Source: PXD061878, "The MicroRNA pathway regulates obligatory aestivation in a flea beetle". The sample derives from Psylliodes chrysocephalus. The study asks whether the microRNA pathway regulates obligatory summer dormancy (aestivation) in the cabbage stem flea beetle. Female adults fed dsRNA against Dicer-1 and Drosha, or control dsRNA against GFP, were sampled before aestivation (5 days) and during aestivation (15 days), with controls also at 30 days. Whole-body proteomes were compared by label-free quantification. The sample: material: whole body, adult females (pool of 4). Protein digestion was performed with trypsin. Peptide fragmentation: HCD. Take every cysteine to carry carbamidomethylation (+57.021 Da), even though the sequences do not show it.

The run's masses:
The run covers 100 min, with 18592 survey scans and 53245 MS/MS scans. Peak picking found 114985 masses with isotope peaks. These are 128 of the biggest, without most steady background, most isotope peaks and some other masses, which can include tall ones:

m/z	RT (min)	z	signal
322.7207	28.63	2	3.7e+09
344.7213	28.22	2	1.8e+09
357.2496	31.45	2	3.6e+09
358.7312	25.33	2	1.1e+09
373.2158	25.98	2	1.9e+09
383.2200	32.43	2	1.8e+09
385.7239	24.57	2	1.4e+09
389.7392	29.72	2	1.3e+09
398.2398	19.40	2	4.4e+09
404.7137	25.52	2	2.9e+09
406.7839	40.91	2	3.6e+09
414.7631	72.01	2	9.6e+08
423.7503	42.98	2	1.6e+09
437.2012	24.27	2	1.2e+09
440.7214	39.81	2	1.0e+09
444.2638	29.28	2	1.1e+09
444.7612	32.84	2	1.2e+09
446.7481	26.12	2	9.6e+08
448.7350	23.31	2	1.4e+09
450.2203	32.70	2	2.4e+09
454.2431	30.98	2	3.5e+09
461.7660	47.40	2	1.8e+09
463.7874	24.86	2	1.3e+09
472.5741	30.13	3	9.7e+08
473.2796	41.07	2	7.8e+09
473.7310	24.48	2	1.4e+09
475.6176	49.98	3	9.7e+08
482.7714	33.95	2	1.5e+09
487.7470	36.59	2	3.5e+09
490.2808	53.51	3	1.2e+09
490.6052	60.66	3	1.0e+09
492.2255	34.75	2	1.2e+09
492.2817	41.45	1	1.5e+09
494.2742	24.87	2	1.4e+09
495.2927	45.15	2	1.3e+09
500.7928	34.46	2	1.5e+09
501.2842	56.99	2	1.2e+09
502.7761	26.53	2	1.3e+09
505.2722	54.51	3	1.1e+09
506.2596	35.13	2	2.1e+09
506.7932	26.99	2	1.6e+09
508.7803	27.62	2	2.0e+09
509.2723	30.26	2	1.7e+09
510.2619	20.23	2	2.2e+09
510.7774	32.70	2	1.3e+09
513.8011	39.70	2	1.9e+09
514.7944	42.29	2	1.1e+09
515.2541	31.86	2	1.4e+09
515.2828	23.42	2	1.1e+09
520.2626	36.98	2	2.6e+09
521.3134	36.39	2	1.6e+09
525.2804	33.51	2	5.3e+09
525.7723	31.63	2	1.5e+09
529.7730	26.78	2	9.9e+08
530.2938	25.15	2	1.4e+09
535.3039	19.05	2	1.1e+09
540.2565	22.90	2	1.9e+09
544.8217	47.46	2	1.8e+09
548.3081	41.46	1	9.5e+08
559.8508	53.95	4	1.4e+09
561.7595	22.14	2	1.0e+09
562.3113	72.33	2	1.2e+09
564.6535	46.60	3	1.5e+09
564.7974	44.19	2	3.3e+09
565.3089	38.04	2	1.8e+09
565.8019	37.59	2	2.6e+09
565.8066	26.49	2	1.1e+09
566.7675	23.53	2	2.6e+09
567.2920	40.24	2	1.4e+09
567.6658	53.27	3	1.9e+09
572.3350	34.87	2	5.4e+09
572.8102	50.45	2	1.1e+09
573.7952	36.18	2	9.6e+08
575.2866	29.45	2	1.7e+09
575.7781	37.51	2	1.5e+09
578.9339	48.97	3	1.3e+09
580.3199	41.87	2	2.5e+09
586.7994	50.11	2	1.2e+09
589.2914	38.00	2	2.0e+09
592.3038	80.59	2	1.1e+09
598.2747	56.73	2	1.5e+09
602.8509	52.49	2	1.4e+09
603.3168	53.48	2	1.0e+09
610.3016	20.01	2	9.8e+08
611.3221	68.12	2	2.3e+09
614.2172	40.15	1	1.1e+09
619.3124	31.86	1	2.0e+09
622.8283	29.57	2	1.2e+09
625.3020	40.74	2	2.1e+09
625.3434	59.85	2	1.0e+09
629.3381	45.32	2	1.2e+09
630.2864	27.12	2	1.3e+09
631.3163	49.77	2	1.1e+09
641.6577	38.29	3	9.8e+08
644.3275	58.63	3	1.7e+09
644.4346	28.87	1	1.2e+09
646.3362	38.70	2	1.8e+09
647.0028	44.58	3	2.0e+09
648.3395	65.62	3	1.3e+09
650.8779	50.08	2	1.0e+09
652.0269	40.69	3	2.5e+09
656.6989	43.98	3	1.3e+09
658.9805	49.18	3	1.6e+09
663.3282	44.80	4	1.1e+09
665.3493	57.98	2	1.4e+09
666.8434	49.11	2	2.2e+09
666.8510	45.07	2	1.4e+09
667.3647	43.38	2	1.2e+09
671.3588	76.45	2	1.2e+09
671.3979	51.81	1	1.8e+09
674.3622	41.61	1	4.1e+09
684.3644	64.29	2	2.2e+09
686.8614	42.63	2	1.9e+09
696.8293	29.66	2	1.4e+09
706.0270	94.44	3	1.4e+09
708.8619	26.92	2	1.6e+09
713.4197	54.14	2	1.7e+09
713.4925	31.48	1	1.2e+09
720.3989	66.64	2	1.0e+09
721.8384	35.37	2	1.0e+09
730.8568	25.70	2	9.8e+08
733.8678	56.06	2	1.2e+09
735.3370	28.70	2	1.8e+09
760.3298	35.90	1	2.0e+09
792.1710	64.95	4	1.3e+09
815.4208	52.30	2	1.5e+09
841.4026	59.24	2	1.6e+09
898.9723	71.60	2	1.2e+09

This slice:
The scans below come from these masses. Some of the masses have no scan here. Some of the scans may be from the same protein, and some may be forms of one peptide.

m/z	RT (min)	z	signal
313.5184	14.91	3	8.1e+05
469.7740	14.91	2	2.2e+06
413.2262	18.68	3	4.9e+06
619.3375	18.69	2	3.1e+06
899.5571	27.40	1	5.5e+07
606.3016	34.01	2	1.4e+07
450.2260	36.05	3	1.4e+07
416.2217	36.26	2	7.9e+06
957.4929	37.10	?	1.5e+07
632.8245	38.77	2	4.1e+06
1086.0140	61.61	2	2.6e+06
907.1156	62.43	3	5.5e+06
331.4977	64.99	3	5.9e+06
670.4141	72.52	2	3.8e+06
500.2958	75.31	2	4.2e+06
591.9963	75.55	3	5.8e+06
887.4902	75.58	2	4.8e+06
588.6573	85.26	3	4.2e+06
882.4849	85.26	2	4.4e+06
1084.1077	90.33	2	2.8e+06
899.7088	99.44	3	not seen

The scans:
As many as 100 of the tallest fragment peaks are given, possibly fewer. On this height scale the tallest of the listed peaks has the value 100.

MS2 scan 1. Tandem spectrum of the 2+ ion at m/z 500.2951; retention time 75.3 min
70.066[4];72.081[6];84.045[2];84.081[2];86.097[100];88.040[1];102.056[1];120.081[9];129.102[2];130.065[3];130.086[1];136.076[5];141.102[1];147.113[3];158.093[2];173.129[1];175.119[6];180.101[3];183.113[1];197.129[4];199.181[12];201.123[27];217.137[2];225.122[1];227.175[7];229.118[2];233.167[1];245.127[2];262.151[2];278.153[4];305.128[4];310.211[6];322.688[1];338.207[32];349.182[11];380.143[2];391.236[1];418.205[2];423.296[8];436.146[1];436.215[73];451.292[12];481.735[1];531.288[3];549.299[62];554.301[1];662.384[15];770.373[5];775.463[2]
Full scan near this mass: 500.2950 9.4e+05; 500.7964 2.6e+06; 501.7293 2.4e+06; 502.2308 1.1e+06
Potential peptides:
* [Gln->pyro-Glu]-QLLLLSSSR	very strong, 99%
Peak identities: a1 (84.05), imm(L/I) (86.10), y1-NH3 (158.09), internal LS-CO (173.13), y1 (175.12), internal LS-H2O (183.11), a2 (197.13), internal LL-CO (199.18), internal LS (201.12), b2 (225.12), internal LL (227.18), y2-NH3 (245.13), y2 (262.15), a3 (310.21), y6-H2O^2 (322.69), b3 (338.21), y3 (349.18), y4-H2O (418.21), a4 (423.30), y4 (436.22), b4 (451.29), y5-H2O (531.29), y5 (549.30), y6 (662.38), y7 (775.46)

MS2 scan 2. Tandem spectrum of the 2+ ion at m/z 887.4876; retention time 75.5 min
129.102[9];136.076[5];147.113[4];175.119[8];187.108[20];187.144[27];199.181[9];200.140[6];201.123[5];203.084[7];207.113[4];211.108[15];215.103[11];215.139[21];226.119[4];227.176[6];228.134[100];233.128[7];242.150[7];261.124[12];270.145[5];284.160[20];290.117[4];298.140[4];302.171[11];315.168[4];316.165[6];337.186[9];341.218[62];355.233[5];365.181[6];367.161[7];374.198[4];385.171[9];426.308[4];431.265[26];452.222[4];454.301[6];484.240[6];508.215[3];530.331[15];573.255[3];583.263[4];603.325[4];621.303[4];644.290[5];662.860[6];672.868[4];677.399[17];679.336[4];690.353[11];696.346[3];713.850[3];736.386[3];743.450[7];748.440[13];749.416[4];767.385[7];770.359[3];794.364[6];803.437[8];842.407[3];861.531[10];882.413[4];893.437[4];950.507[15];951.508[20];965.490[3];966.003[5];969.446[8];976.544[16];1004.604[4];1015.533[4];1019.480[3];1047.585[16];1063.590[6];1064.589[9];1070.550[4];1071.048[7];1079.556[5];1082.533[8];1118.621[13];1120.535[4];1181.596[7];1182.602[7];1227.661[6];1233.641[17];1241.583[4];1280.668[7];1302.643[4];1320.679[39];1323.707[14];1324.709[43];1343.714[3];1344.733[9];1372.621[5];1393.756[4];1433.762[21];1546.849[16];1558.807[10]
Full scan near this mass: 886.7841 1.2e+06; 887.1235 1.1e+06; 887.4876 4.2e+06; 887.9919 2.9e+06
Potential peptides:
* VQLLSDAADLAFVGNLK	very strong, 99%
Peak identities: y1-H2O (129.10), y1 (147.11), internal LL-CO (199.18), a2 (200.14), internal LS (201.12), b2-NH3 (211.11), internal LL (227.18), b2 (228.13), internal QL (242.15), b3 (341.22), internal QLL (355.23), a4 (426.31), y4 (431.27), b4 (454.30), y5 (530.33), y6 (677.40), y7 (748.44), y9 (976.54), y10 (1047.59), y11 (1118.62), y12 (1233.64), y13 (1320.68), b13 (1343.71), y14 (1433.76), y15 (1546.85)

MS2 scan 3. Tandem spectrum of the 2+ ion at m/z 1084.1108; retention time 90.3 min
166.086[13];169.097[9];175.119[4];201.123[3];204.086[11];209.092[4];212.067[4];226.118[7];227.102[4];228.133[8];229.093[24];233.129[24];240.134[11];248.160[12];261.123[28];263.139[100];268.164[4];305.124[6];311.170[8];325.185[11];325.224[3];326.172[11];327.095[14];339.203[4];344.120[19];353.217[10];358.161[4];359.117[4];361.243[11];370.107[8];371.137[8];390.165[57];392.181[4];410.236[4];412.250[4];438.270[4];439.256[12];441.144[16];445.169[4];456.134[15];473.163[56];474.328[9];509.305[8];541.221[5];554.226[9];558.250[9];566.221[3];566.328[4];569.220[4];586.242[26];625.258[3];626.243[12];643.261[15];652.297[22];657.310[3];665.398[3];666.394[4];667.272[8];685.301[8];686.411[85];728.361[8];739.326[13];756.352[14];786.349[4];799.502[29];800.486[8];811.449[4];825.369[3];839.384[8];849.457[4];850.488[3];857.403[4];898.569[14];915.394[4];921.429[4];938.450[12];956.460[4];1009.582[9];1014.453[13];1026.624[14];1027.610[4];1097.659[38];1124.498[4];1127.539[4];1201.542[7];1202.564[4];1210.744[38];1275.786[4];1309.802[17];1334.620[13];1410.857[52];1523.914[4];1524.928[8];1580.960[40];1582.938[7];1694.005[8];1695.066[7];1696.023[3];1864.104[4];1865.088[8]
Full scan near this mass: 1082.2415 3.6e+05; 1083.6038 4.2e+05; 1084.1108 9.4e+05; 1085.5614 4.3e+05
Potential peptides:
* NNDEIGITVLAQVLPDLITK via the M+1 peak	very strong, 99%
Peak identities: internal TV (201.12), b2-NH3 (212.07), internal QV (228.13), b2 (229.09), y2 (248.16), internal LPD (326.17), b3-NH3 (327.10), b3 (344.12), internal DEI (358.16), internal NDE (359.12), y3 (361.24), internal QVLP (438.27), internal LPDL (439.26), a4 (445.17), b4-NH3 (456.13), b4 (473.16), y4 (474.33), a5 (558.25), b5-NH3 (569.22), b5 (586.24), b6-H2O (625.26), b6-NH3 (626.24), b6 (643.26), y6 (686.41), a7 (728.36), b7-NH3 (739.33), b7 (756.35), y7 (799.50), b8-H2O (839.38), b8 (857.40), y8 (898.57), b9-H2O (938.45), b9 (956.46), y9-NH3 (1009.58), y9 (1026.62), y10 (1097.66), y11 (1210.74), y12 (1309.80), y13 (1410.86), y14 (1523.91), y14 M+1 (1524.93), y15 (1580.96)

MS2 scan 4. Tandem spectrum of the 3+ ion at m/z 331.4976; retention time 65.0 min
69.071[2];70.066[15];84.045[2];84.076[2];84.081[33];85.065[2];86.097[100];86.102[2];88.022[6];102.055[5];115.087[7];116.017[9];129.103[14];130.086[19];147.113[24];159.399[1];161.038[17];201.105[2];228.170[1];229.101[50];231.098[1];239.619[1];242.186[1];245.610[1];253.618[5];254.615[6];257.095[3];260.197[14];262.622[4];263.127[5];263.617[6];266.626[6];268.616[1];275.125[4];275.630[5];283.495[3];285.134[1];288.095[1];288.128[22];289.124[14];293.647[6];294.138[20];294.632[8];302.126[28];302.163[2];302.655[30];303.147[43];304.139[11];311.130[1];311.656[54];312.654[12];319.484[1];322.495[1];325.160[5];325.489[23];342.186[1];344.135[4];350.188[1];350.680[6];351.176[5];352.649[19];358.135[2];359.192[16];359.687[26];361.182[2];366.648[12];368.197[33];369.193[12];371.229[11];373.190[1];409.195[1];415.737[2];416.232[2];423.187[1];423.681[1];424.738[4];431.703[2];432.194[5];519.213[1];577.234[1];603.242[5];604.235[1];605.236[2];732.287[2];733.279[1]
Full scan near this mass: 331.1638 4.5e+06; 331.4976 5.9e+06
Potential peptides:
* FYYEELK via the M+1 peak	very weak, 30%
* other	moderate, 70%
Peak identities: imm(E-H2O) (84.05), imm(K-NH3) (84.08), imm(L/I) (86.10), imm(E) (102.06), y1-H2O (129.10), y1-NH3 (130.09), y1 (147.11), y2-H2O (242.19), y2 (260.20), p-H2O^3 (325.16), p-NH3^3 (325.49), y3-H2O (371.23), b4 (603.24), b5 (732.29)

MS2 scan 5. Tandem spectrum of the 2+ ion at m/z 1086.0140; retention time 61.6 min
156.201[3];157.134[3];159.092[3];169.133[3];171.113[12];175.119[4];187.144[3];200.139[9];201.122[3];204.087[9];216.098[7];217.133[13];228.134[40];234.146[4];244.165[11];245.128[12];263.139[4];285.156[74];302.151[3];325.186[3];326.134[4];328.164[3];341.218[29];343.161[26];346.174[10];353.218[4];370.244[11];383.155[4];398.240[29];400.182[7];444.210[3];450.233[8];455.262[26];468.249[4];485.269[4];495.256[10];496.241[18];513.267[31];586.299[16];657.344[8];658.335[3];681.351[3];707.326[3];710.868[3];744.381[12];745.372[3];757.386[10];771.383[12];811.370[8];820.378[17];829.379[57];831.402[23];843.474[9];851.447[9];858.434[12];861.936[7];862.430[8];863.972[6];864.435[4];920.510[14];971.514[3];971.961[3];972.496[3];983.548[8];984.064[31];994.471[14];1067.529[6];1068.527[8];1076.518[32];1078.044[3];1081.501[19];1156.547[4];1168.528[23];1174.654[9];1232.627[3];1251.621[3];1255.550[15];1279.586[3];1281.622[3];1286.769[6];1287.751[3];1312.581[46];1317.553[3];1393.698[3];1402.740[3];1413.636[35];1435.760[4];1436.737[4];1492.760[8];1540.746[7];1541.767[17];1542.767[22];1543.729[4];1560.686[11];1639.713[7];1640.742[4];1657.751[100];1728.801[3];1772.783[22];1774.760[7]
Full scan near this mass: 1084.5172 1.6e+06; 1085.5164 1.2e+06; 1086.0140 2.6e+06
Potential peptides:
* GLNLDPFTGSSSYSSAMGGPPK via the M+1 peak	very strong, 99%
Peak identities: b2 (171.11), internal LN-CO (200.14), internal PF-CO (217.13), internal LN (228.13), y2 (244.17), internal PF (245.13), b3 (285.16), internal PFT-H2O (328.16), y3 (341.22), internal NLD (343.16), internal PFT (346.17), a4 (370.24), b4 (398.24), y5 (455.26), a5 (485.27), b5-H2O (495.26), b5-NH3 (496.24), b5 (513.27), y6 (586.30), y7 (657.34), y15^2 (707.33), y8 (744.38), b7 (757.39), y17-H2O^2 (820.38), y17^2 (829.38), y9 (831.40), b8 (858.43), y10 (994.47), p-H2O^2 (1076.52), y11 (1081.50), y12 (1168.53), y13 (1255.55), y14 (1312.58), y15 (1413.64), y16 (1560.69), y17-NH3 (1640.74), y17 (1657.75), b18 (1772.78)

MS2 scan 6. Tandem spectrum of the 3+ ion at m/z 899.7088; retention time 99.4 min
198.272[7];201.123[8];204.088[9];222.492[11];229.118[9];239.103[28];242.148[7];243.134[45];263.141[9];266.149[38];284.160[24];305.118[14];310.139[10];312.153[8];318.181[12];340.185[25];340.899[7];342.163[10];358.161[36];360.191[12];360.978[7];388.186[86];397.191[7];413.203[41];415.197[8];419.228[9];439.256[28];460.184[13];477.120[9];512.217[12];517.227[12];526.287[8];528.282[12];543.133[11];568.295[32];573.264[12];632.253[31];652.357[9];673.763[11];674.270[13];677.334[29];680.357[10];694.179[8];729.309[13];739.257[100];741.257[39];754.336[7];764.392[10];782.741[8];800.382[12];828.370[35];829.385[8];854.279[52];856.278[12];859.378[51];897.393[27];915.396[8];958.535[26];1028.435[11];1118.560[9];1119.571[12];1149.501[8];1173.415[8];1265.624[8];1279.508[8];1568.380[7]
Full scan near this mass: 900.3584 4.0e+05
Potential peptides: no peptide assigned

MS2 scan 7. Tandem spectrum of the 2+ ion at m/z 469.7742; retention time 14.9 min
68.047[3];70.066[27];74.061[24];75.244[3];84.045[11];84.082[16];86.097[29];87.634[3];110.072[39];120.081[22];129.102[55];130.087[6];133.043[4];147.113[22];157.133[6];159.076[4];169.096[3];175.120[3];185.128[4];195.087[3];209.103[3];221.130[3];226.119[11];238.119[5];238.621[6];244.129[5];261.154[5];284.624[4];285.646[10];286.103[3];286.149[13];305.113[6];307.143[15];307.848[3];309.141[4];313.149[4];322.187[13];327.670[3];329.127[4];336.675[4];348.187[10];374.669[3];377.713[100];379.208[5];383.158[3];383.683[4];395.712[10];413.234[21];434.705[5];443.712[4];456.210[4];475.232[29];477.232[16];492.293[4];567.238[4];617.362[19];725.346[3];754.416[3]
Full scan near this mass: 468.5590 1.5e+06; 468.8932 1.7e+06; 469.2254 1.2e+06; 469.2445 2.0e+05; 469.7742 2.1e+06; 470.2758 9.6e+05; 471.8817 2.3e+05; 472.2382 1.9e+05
Potential peptides:
* LAHGIVSNK	very strong, 99%
Peak identities: imm(K-NH3) (84.08), imm(L/I) (86.10), imm(H) (110.07), y1-H2O (129.10), y1-NH3 (130.09), y1 (147.11), a2 (157.13), b2 (185.13), internal HG (195.09), internal AH (209.10), y2-NH3 (244.13), y2 (261.15), b3 (322.19), y3 (348.19), y7^2 (377.71), b4 (379.21), y8^2 (413.23), b5 (492.29), y6 (617.36), y7 (754.42)

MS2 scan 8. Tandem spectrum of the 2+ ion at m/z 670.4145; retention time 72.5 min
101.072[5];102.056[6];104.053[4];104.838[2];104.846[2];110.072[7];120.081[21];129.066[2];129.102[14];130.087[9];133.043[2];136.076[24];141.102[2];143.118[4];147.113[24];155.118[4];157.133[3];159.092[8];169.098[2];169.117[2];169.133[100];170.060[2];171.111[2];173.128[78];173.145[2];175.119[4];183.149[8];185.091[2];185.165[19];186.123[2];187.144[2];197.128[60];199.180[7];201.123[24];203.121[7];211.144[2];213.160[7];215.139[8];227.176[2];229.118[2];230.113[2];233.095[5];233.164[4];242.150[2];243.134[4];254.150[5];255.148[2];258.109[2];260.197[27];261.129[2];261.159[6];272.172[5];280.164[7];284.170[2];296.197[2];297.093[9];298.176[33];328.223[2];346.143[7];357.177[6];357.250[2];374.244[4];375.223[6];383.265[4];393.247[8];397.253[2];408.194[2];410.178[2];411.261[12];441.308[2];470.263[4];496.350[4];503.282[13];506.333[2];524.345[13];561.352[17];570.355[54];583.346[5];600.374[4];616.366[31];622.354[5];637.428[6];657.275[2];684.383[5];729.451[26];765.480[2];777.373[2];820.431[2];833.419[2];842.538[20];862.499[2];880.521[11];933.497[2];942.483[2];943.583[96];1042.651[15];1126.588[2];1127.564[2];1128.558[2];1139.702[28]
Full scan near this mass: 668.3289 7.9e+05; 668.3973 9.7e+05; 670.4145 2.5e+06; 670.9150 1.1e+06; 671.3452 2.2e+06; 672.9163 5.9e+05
Potential peptides:
* SIPVTLLLQDIK	very strong, 99%
Peak identities: imm(Q) (101.07), y1-H2O (129.10), y1-NH3 (130.09), y1 (147.11), internal PV-CO (169.13), a2 (173.13), internal IP-CO (183.15), internal TL-CO (187.14), internal PV (197.13), internal LL-CO (199.18), b2 (201.12), internal IP (211.14), internal TL (215.14), internal LL (227.18), internal DI (229.12), internal LQ (242.15), y2 (260.20), b3-H2O (280.16), b3 (298.18), internal TLL (328.22), internal LQD (357.18), y3 (375.22), internal IPVT (411.26), internal TLLL (441.31), internal LLQD (470.26), y4 (503.28), internal PVTLL (524.35), y10-H2O^2 (561.35), y10^2 (570.36), y5 (616.37), internal PVTLLL (637.43), y6 (729.45), y7 (842.54), y8 (943.58), y9 (1042.65), y10 (1139.70)

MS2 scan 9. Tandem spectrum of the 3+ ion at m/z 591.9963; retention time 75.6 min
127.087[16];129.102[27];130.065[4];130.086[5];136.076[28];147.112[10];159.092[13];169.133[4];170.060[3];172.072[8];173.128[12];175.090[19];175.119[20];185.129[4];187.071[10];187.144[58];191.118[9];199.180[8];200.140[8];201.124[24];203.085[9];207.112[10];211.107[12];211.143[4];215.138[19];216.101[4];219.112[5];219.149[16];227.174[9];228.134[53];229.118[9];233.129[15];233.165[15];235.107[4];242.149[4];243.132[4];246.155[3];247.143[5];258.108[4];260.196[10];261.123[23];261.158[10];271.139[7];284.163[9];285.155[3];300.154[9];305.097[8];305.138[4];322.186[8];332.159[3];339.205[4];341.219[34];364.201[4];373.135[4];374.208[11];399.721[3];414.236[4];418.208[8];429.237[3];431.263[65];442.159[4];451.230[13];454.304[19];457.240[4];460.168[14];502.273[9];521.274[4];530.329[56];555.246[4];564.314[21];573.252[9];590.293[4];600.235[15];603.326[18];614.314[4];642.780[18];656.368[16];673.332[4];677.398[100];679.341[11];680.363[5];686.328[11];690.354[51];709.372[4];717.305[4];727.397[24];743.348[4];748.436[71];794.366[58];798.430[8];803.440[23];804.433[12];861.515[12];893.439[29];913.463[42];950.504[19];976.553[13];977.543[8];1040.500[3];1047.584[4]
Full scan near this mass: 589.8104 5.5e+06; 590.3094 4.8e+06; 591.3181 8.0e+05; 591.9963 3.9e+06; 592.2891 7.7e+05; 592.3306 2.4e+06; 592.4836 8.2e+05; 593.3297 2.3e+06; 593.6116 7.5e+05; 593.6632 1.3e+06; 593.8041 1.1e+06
Same neutral mass as scan 2, at another charge and at about the same time. Recurring here: that scan's b4, y1, y4, y5, y6, y7, y9 and y10.
Potential peptides:
* VQLLSDAADLAFVGNLK	very strong, 99%
Peak identities: y1-H2O (129.10), y1-NH3 (130.09), y1 (147.11), a2 (200.14), b2-NH3 (211.11), b2 (228.13), internal DAA (258.11), y2 (260.20), internal VGN (271.14), internal GNL (285.16), internal ADL (300.15), y6^2 (339.21), b3 (341.22), internal DAAD (373.14), y4-NH3 (414.24), internal FVGN (418.21), internal LLSD (429.24), y4 (431.26), b4 (454.30), y5 (530.33), b6 (656.37), y6 (677.40), b7 (727.40), y7 (748.44), b8 (798.43), y8 (861.52), b9 (913.46), y9 (976.55), y10 (1047.58)

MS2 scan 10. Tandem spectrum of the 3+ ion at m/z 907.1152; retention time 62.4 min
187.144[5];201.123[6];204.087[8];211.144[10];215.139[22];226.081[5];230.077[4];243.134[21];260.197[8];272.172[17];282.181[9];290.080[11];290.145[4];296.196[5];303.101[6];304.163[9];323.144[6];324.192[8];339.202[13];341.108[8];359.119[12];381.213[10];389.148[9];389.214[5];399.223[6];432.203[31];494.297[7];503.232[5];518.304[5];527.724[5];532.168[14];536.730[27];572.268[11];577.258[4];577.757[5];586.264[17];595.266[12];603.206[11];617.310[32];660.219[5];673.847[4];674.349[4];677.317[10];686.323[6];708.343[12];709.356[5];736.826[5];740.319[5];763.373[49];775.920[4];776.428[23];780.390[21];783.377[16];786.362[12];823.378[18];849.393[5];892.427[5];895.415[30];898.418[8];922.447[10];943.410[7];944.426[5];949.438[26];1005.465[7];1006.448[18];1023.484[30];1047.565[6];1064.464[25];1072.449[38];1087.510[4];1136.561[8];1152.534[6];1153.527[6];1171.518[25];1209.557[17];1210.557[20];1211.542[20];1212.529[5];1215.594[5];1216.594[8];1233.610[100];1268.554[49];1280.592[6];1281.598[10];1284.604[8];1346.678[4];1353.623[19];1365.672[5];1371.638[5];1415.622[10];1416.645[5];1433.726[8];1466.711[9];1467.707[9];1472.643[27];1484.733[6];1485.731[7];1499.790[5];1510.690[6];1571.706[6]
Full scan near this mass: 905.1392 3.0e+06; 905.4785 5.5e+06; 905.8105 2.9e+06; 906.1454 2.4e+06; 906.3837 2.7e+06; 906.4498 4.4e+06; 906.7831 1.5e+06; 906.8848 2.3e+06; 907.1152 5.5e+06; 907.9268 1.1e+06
Potential peptides:
* ANHPYTVCEVISLPIQN[Deamidated]GNDAYLK via the M+2 peak	strong, 90%
Peak identities: internal TV (201.12), internal LP (211.14), internal ND (230.08), y2 (260.20), internal CE (290.08), b3 (323.14), internal PIQ (339.20), internal VCE (389.15), y4 (494.30), y9-H2O^2 (503.23), b9-H2O^2 (527.72), b9^2 (536.73), b10-H2O^2 (577.26), b10-H2O^2 M+1 (577.76), b10^2 (586.26), y11^2 (617.31), y12^2 (673.85), y12^2 M+1 (674.35), b12-H2O^2 (677.32), b12^2 (686.32), y7 (780.39), b7 (783.38), y8 (895.42), b8 (943.41), y9-H2O (1005.47), y9-NH3 (1006.45), y9 (1023.48), b9 (1072.45), y10 (1136.56), b10 (1171.52), y11-H2O (1215.59), y11-NH3 (1216.59), y11 (1233.61), b11 (1284.60), b12-H2O (1353.62), b12 (1371.64), y13 (1433.73), b13-H2O (1466.71), b13-NH3 (1467.71), b13 (1484.73), b13 M+1 (1485.73)

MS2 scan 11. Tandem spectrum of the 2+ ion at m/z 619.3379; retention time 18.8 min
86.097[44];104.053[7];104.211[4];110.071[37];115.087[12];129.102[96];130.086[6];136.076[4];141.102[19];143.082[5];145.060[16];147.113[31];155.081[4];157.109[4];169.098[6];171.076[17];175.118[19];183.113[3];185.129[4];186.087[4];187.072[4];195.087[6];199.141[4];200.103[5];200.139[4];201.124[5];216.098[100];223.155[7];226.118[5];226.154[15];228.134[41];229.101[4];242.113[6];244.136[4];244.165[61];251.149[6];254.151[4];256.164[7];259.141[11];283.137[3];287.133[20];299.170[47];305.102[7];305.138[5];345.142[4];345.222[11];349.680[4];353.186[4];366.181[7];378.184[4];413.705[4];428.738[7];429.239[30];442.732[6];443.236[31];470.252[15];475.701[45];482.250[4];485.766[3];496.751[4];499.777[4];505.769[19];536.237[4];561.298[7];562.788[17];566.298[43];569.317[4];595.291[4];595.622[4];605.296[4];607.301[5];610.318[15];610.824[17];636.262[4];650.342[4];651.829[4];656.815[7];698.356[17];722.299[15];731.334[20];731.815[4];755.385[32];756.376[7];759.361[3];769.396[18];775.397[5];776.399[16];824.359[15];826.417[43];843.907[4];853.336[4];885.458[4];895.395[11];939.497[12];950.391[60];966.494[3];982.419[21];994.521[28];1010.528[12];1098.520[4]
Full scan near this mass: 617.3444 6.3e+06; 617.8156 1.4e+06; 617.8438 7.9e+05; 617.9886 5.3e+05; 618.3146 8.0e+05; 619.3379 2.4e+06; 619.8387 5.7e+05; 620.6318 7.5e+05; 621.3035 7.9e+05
Potential peptides:
* LNALAGHTDAVR	very strong, 99%
Peak identities: imm(L/I) (86.10), imm(H) (110.07), y1-H2O (157.11), y1 (175.12), a2 (200.14), b2 (228.13), internal ALA (256.16), b3 (299.17), y3 (345.22), y6^2 (349.68), y8^2 (413.71), y9^2 (470.25), y10^2 (505.77), y5 (561.30), y11^2 (562.79), p-NH3^2 (610.82), y6 (698.36), y7 (755.39), y8 (826.42), y9 (939.50), y10 (1010.53)

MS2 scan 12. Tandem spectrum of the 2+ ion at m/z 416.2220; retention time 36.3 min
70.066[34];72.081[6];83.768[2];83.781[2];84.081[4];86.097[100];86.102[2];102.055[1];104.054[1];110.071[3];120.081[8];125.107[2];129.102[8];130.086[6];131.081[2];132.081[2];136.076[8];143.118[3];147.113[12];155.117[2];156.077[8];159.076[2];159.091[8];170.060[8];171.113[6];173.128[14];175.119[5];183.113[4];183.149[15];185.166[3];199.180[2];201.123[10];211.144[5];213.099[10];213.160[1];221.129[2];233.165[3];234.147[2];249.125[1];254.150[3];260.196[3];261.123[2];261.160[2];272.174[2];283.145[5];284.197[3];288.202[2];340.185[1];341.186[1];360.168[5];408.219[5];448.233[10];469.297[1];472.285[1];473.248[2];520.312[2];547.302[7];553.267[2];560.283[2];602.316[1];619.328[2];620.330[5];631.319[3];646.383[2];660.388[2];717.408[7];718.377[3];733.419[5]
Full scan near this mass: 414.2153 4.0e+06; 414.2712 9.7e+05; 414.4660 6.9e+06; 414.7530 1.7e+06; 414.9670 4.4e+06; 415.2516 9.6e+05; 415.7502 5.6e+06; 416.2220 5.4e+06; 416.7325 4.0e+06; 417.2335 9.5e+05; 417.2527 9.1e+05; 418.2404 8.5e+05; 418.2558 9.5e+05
Potential peptides:
* LSASLFGH	strong, 90%
Peak identities: imm(L/I) (86.10), imm(H) (110.07), imm(F) (120.08), internal SA-CO (131.08), y1 (156.08), internal SA (159.08), a2 (173.13), b2-H2O (183.11), b2 (201.12), y2 (213.10), internal LF-CO (233.17), b3-H2O (254.15), internal LF (261.16), b4-H2O (341.19), y3 (360.17), y4 (473.25), y5 (560.28), y6 (631.32)

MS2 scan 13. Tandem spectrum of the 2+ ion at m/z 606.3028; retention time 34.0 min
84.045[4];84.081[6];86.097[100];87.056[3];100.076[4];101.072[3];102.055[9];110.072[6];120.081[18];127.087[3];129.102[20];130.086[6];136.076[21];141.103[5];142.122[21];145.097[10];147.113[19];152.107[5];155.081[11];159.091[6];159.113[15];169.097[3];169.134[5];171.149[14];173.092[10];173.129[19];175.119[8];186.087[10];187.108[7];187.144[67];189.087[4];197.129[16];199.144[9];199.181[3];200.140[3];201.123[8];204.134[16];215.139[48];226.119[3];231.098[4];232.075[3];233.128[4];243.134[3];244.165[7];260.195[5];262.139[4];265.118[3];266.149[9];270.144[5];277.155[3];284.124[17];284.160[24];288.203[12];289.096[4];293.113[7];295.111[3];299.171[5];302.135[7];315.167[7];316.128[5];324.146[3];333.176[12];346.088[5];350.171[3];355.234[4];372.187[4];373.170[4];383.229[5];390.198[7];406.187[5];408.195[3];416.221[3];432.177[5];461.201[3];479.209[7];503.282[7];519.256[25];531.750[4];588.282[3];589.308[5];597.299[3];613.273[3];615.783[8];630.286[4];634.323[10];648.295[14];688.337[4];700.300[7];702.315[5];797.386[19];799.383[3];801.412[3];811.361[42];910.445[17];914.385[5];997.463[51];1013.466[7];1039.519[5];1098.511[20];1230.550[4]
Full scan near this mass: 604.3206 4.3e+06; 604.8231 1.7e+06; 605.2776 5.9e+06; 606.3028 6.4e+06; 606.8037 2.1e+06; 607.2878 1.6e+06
Potential peptides:
* ITSVYEWEGK	very strong, 99%
Peak identities: imm(E-H2O) (84.05), imm(K-NH3) (84.08), imm(L/I) (86.10), imm(E) (102.06), y1-H2O (129.10), y1-NH3 (130.09), imm(Y) (136.08), y1 (147.11), imm(W) (159.09), y2-NH3 (187.11), a2 (187.14), internal TS (189.09), b2-H2O (197.13), y2 (204.13), b2 (215.14), internal YE-CO (265.12), b3-H2O (284.16), internal YE (293.11), y3-H2O (315.17), internal EW (316.13), y3 (333.18), internal SVY (350.17), b4-H2O (383.23), y6^2 (406.19), y4 (519.26), p-H2O^2 (597.30), y5-H2O (630.29), y5 (648.30), y6 (811.36), y8 (997.46), y9 (1098.51)

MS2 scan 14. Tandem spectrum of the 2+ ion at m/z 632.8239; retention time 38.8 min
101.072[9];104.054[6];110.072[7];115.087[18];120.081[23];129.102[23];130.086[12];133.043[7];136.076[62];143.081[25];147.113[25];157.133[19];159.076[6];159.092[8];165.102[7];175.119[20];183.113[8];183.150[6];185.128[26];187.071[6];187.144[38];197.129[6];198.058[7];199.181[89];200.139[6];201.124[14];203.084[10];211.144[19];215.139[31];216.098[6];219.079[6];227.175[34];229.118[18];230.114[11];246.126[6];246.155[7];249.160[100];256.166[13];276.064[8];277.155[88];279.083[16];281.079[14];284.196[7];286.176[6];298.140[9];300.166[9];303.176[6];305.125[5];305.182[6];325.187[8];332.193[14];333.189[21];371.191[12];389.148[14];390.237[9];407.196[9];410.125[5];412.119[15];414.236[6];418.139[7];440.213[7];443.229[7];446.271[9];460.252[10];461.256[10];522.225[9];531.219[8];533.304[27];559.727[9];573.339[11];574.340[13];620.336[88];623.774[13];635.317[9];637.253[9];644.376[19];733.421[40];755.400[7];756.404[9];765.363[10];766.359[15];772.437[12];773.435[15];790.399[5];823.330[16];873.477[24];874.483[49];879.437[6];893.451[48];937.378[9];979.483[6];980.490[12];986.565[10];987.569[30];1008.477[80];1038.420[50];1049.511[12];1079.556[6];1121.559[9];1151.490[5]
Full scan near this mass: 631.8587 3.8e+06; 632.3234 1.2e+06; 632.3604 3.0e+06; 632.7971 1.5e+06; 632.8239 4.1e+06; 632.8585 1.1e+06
Potential peptides:
* AAIDCLSSLSAR via the M+1 peak	very strong, 99%
Peak identities: a2 (115.09), imm(C(cam)) (133.04), b2 (143.08), y1 (175.12), y2 (246.16), b3 (256.17), y3 (333.19), b4 (371.19), internal IDC (389.15), y4 (446.27), b5 (531.22), y5 (533.30), y6 (620.34), y7 (733.42), y8 (893.45), y9 (1008.48), y10 (1121.56)

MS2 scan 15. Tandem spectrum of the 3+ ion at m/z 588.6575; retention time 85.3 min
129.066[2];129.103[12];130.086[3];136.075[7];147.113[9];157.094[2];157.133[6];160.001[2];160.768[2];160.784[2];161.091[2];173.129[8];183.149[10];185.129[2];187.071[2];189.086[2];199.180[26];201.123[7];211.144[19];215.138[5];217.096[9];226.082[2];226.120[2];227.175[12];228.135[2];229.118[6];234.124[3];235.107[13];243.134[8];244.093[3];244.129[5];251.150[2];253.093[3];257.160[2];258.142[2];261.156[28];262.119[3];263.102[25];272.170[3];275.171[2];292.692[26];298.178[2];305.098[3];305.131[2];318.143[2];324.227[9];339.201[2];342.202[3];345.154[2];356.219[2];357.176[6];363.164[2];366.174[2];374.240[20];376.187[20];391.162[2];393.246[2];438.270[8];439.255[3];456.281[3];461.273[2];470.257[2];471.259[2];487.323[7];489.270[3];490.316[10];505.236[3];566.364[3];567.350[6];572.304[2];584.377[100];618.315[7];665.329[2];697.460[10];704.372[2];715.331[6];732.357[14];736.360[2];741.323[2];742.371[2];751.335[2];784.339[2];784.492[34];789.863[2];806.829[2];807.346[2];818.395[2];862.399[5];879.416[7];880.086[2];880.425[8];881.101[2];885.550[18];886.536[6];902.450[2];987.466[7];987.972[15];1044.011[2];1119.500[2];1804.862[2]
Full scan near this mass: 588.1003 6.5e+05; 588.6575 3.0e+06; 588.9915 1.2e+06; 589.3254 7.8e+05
Potential peptides:
* FDILENFTSLPLLNK	very strong, 99%
Peak identities: y1-H2O (129.10), y1-NH3 (130.09), y1 (147.11), internal TS-CO (161.09), internal SL-CO (173.13), internal LP-CO (183.15), internal TS (189.09), internal IL-CO (199.18), internal SL (201.12), internal LP (211.14), internal LE-CO (215.14), internal EN-H2O (226.08), internal IL (227.18), internal LN (228.14), internal DI (229.12), internal NF-CO (234.12), a2 (235.11), internal LE (243.13), internal EN (244.09), y2-NH3 (244.13), y2 (261.16), internal NF (262.12), b2 (263.10), y5^2 (292.69), internal SLP (298.18), internal LPL (324.23), internal DIL (342.20), internal NFT-H2O (345.15), internal ILE (356.22), internal LEN (357.18), internal NFT (363.16), y3 (374.24), b3 (376.19), internal ENF (391.16), internal PLLN (438.27), a4 (461.27), b4-H2O (471.26), y4 (487.32), b4 (489.27), y5-NH3 (567.35), y5 (584.38), b5 (618.32), y6 (697.46), b6-NH3 (715.33), b6 (732.36), y7 (784.49), b7-NH3 (862.40)

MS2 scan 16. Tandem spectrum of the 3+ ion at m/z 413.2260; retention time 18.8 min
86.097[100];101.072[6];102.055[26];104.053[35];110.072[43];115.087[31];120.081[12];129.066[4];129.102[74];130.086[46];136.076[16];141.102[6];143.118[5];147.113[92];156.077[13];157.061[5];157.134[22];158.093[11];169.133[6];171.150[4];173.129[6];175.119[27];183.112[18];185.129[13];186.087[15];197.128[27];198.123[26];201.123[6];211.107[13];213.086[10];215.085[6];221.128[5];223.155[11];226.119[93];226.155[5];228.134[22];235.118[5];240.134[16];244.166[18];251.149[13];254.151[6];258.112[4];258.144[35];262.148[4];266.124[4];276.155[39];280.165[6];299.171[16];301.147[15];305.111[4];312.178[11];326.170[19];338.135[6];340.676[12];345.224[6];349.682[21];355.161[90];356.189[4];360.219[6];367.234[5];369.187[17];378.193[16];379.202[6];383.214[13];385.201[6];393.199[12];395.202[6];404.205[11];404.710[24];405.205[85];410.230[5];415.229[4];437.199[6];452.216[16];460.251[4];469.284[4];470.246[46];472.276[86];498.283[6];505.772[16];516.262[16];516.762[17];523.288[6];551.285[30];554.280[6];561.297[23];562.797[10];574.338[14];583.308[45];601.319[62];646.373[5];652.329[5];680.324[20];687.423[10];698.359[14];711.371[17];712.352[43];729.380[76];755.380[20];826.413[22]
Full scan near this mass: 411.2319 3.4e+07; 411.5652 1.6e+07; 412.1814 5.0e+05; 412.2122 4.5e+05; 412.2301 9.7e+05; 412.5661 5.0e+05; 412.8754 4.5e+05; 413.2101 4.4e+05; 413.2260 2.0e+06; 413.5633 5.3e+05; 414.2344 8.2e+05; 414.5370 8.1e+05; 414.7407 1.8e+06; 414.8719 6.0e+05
Same neutral mass as scan 11, at another charge and at about the same time. Recurring here: that scan's y3, y5, y6, y6^2, y7, y8, y10^2 and y11^2.
Potential peptides:
* LNALAGHTDAVR	very strong, 99%
Peak identities: imm(L/I) (86.10), imm(H) (110.07), y1-NH3 (158.09), y1 (175.12), b2-NH3 (211.11), b2 (228.13), internal AGH (266.12), b3 (299.17), y6-H2O^2 (340.68), y3 (345.22), y6^2 (349.68), y7-H2O^2 (369.19), y7^2 (378.19), y8-H2O^2 (404.71), y4 (460.25), y10^2 (505.77), b6-NH3 (523.29), y11-NH3^2 (554.28), y5 (561.30), y11^2 (562.80), y6 (698.36), y7 (755.38), y8 (826.41)

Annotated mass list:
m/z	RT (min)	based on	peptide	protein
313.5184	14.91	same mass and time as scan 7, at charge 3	LAHGIVSNK	Protein CutA homolog (A0A9P0D8D5)
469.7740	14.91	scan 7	LAHGIVSNK	Protein CutA homolog (A0A9P0D8D5)
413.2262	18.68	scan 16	LNALAGHTDAVR	Phospholipase A-2-activating protein (A0A9P0DDT2)
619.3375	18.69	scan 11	LNALAGHTDAVR	Phospholipase A-2-activating protein (A0A9P0DDT2)
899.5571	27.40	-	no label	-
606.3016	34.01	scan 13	ITSVYEWEGK	Protein CutA homolog (A0A9P0D8D5)
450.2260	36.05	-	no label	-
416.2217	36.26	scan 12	LSASLFGH	Phospholipase A-2-activating protein (A0A9P0DDT2)
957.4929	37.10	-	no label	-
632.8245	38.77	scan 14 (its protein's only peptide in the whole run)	AAIDCLSSLSAR via the M+1 peak	Uncharacterized protein (A0A9P0G6T6) (rests on one peptide)
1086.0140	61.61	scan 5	GLNLDPFTGSSSYSSAMGGPPK via the M+1 peak	Phospholipase A-2-activating protein (A0A9P0DDT2)
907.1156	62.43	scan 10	ANHPYTVCEVISLPIQN[Deamidated]GNDAYLK via the M+2 peak	Protein CutA homolog (A0A9P0D8D5)
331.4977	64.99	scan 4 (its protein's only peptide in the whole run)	FYYEELK via the M+1 peak (only a guess)	Dynein regulatory complex subunit 2 (A0A9P0G8G2), if the peptide is right (rests on one peptide)
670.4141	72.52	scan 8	SIPVTLLLQDIK	116 kDa U5 small nuclear ribonucleoprotein component (A0A9P0DBP5)
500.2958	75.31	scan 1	[Gln->pyro-Glu]-QLLLLSSSR	dipeptidase E (A0A9P0GC91)
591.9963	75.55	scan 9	VQLLSDAADLAFVGNLK	Aminopeptidase (A0A9P0GDV7)
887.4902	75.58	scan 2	VQLLSDAADLAFVGNLK	Aminopeptidase (A0A9P0GDV7)
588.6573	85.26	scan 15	FDILENFTSLPLLNK	Phospholipase A-2-activating protein (A0A9P0DDT2)
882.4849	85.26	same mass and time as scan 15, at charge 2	FDILENFTSLPLLNK	Phospholipase A-2-activating protein (A0A9P0DDT2)
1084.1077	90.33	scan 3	NNDEIGITVLAQVLPDLITK via the M+1 peak	Phospholipase A-2-activating protein (A0A9P0DDT2)
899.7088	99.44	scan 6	no label	-

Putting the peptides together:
- Scans 3, 5, 11, 12, 15 and 16: 5 peptides of Phospholipase A-2-activating protein (PSYICH_LOCUS15306, A0A9P0DDT2). These scans cover residues 7-14, 185-196, 492-513, 685-699 and 719-738 of its 806 residues.
- Scans 7, 10 and 13: 3 peptides of Protein CutA homolog (PSYICH_LOCUS12993, A0A9P0D8D5). These scans cover residues 62-70, 81-90 and 117-140 of its 149 residues.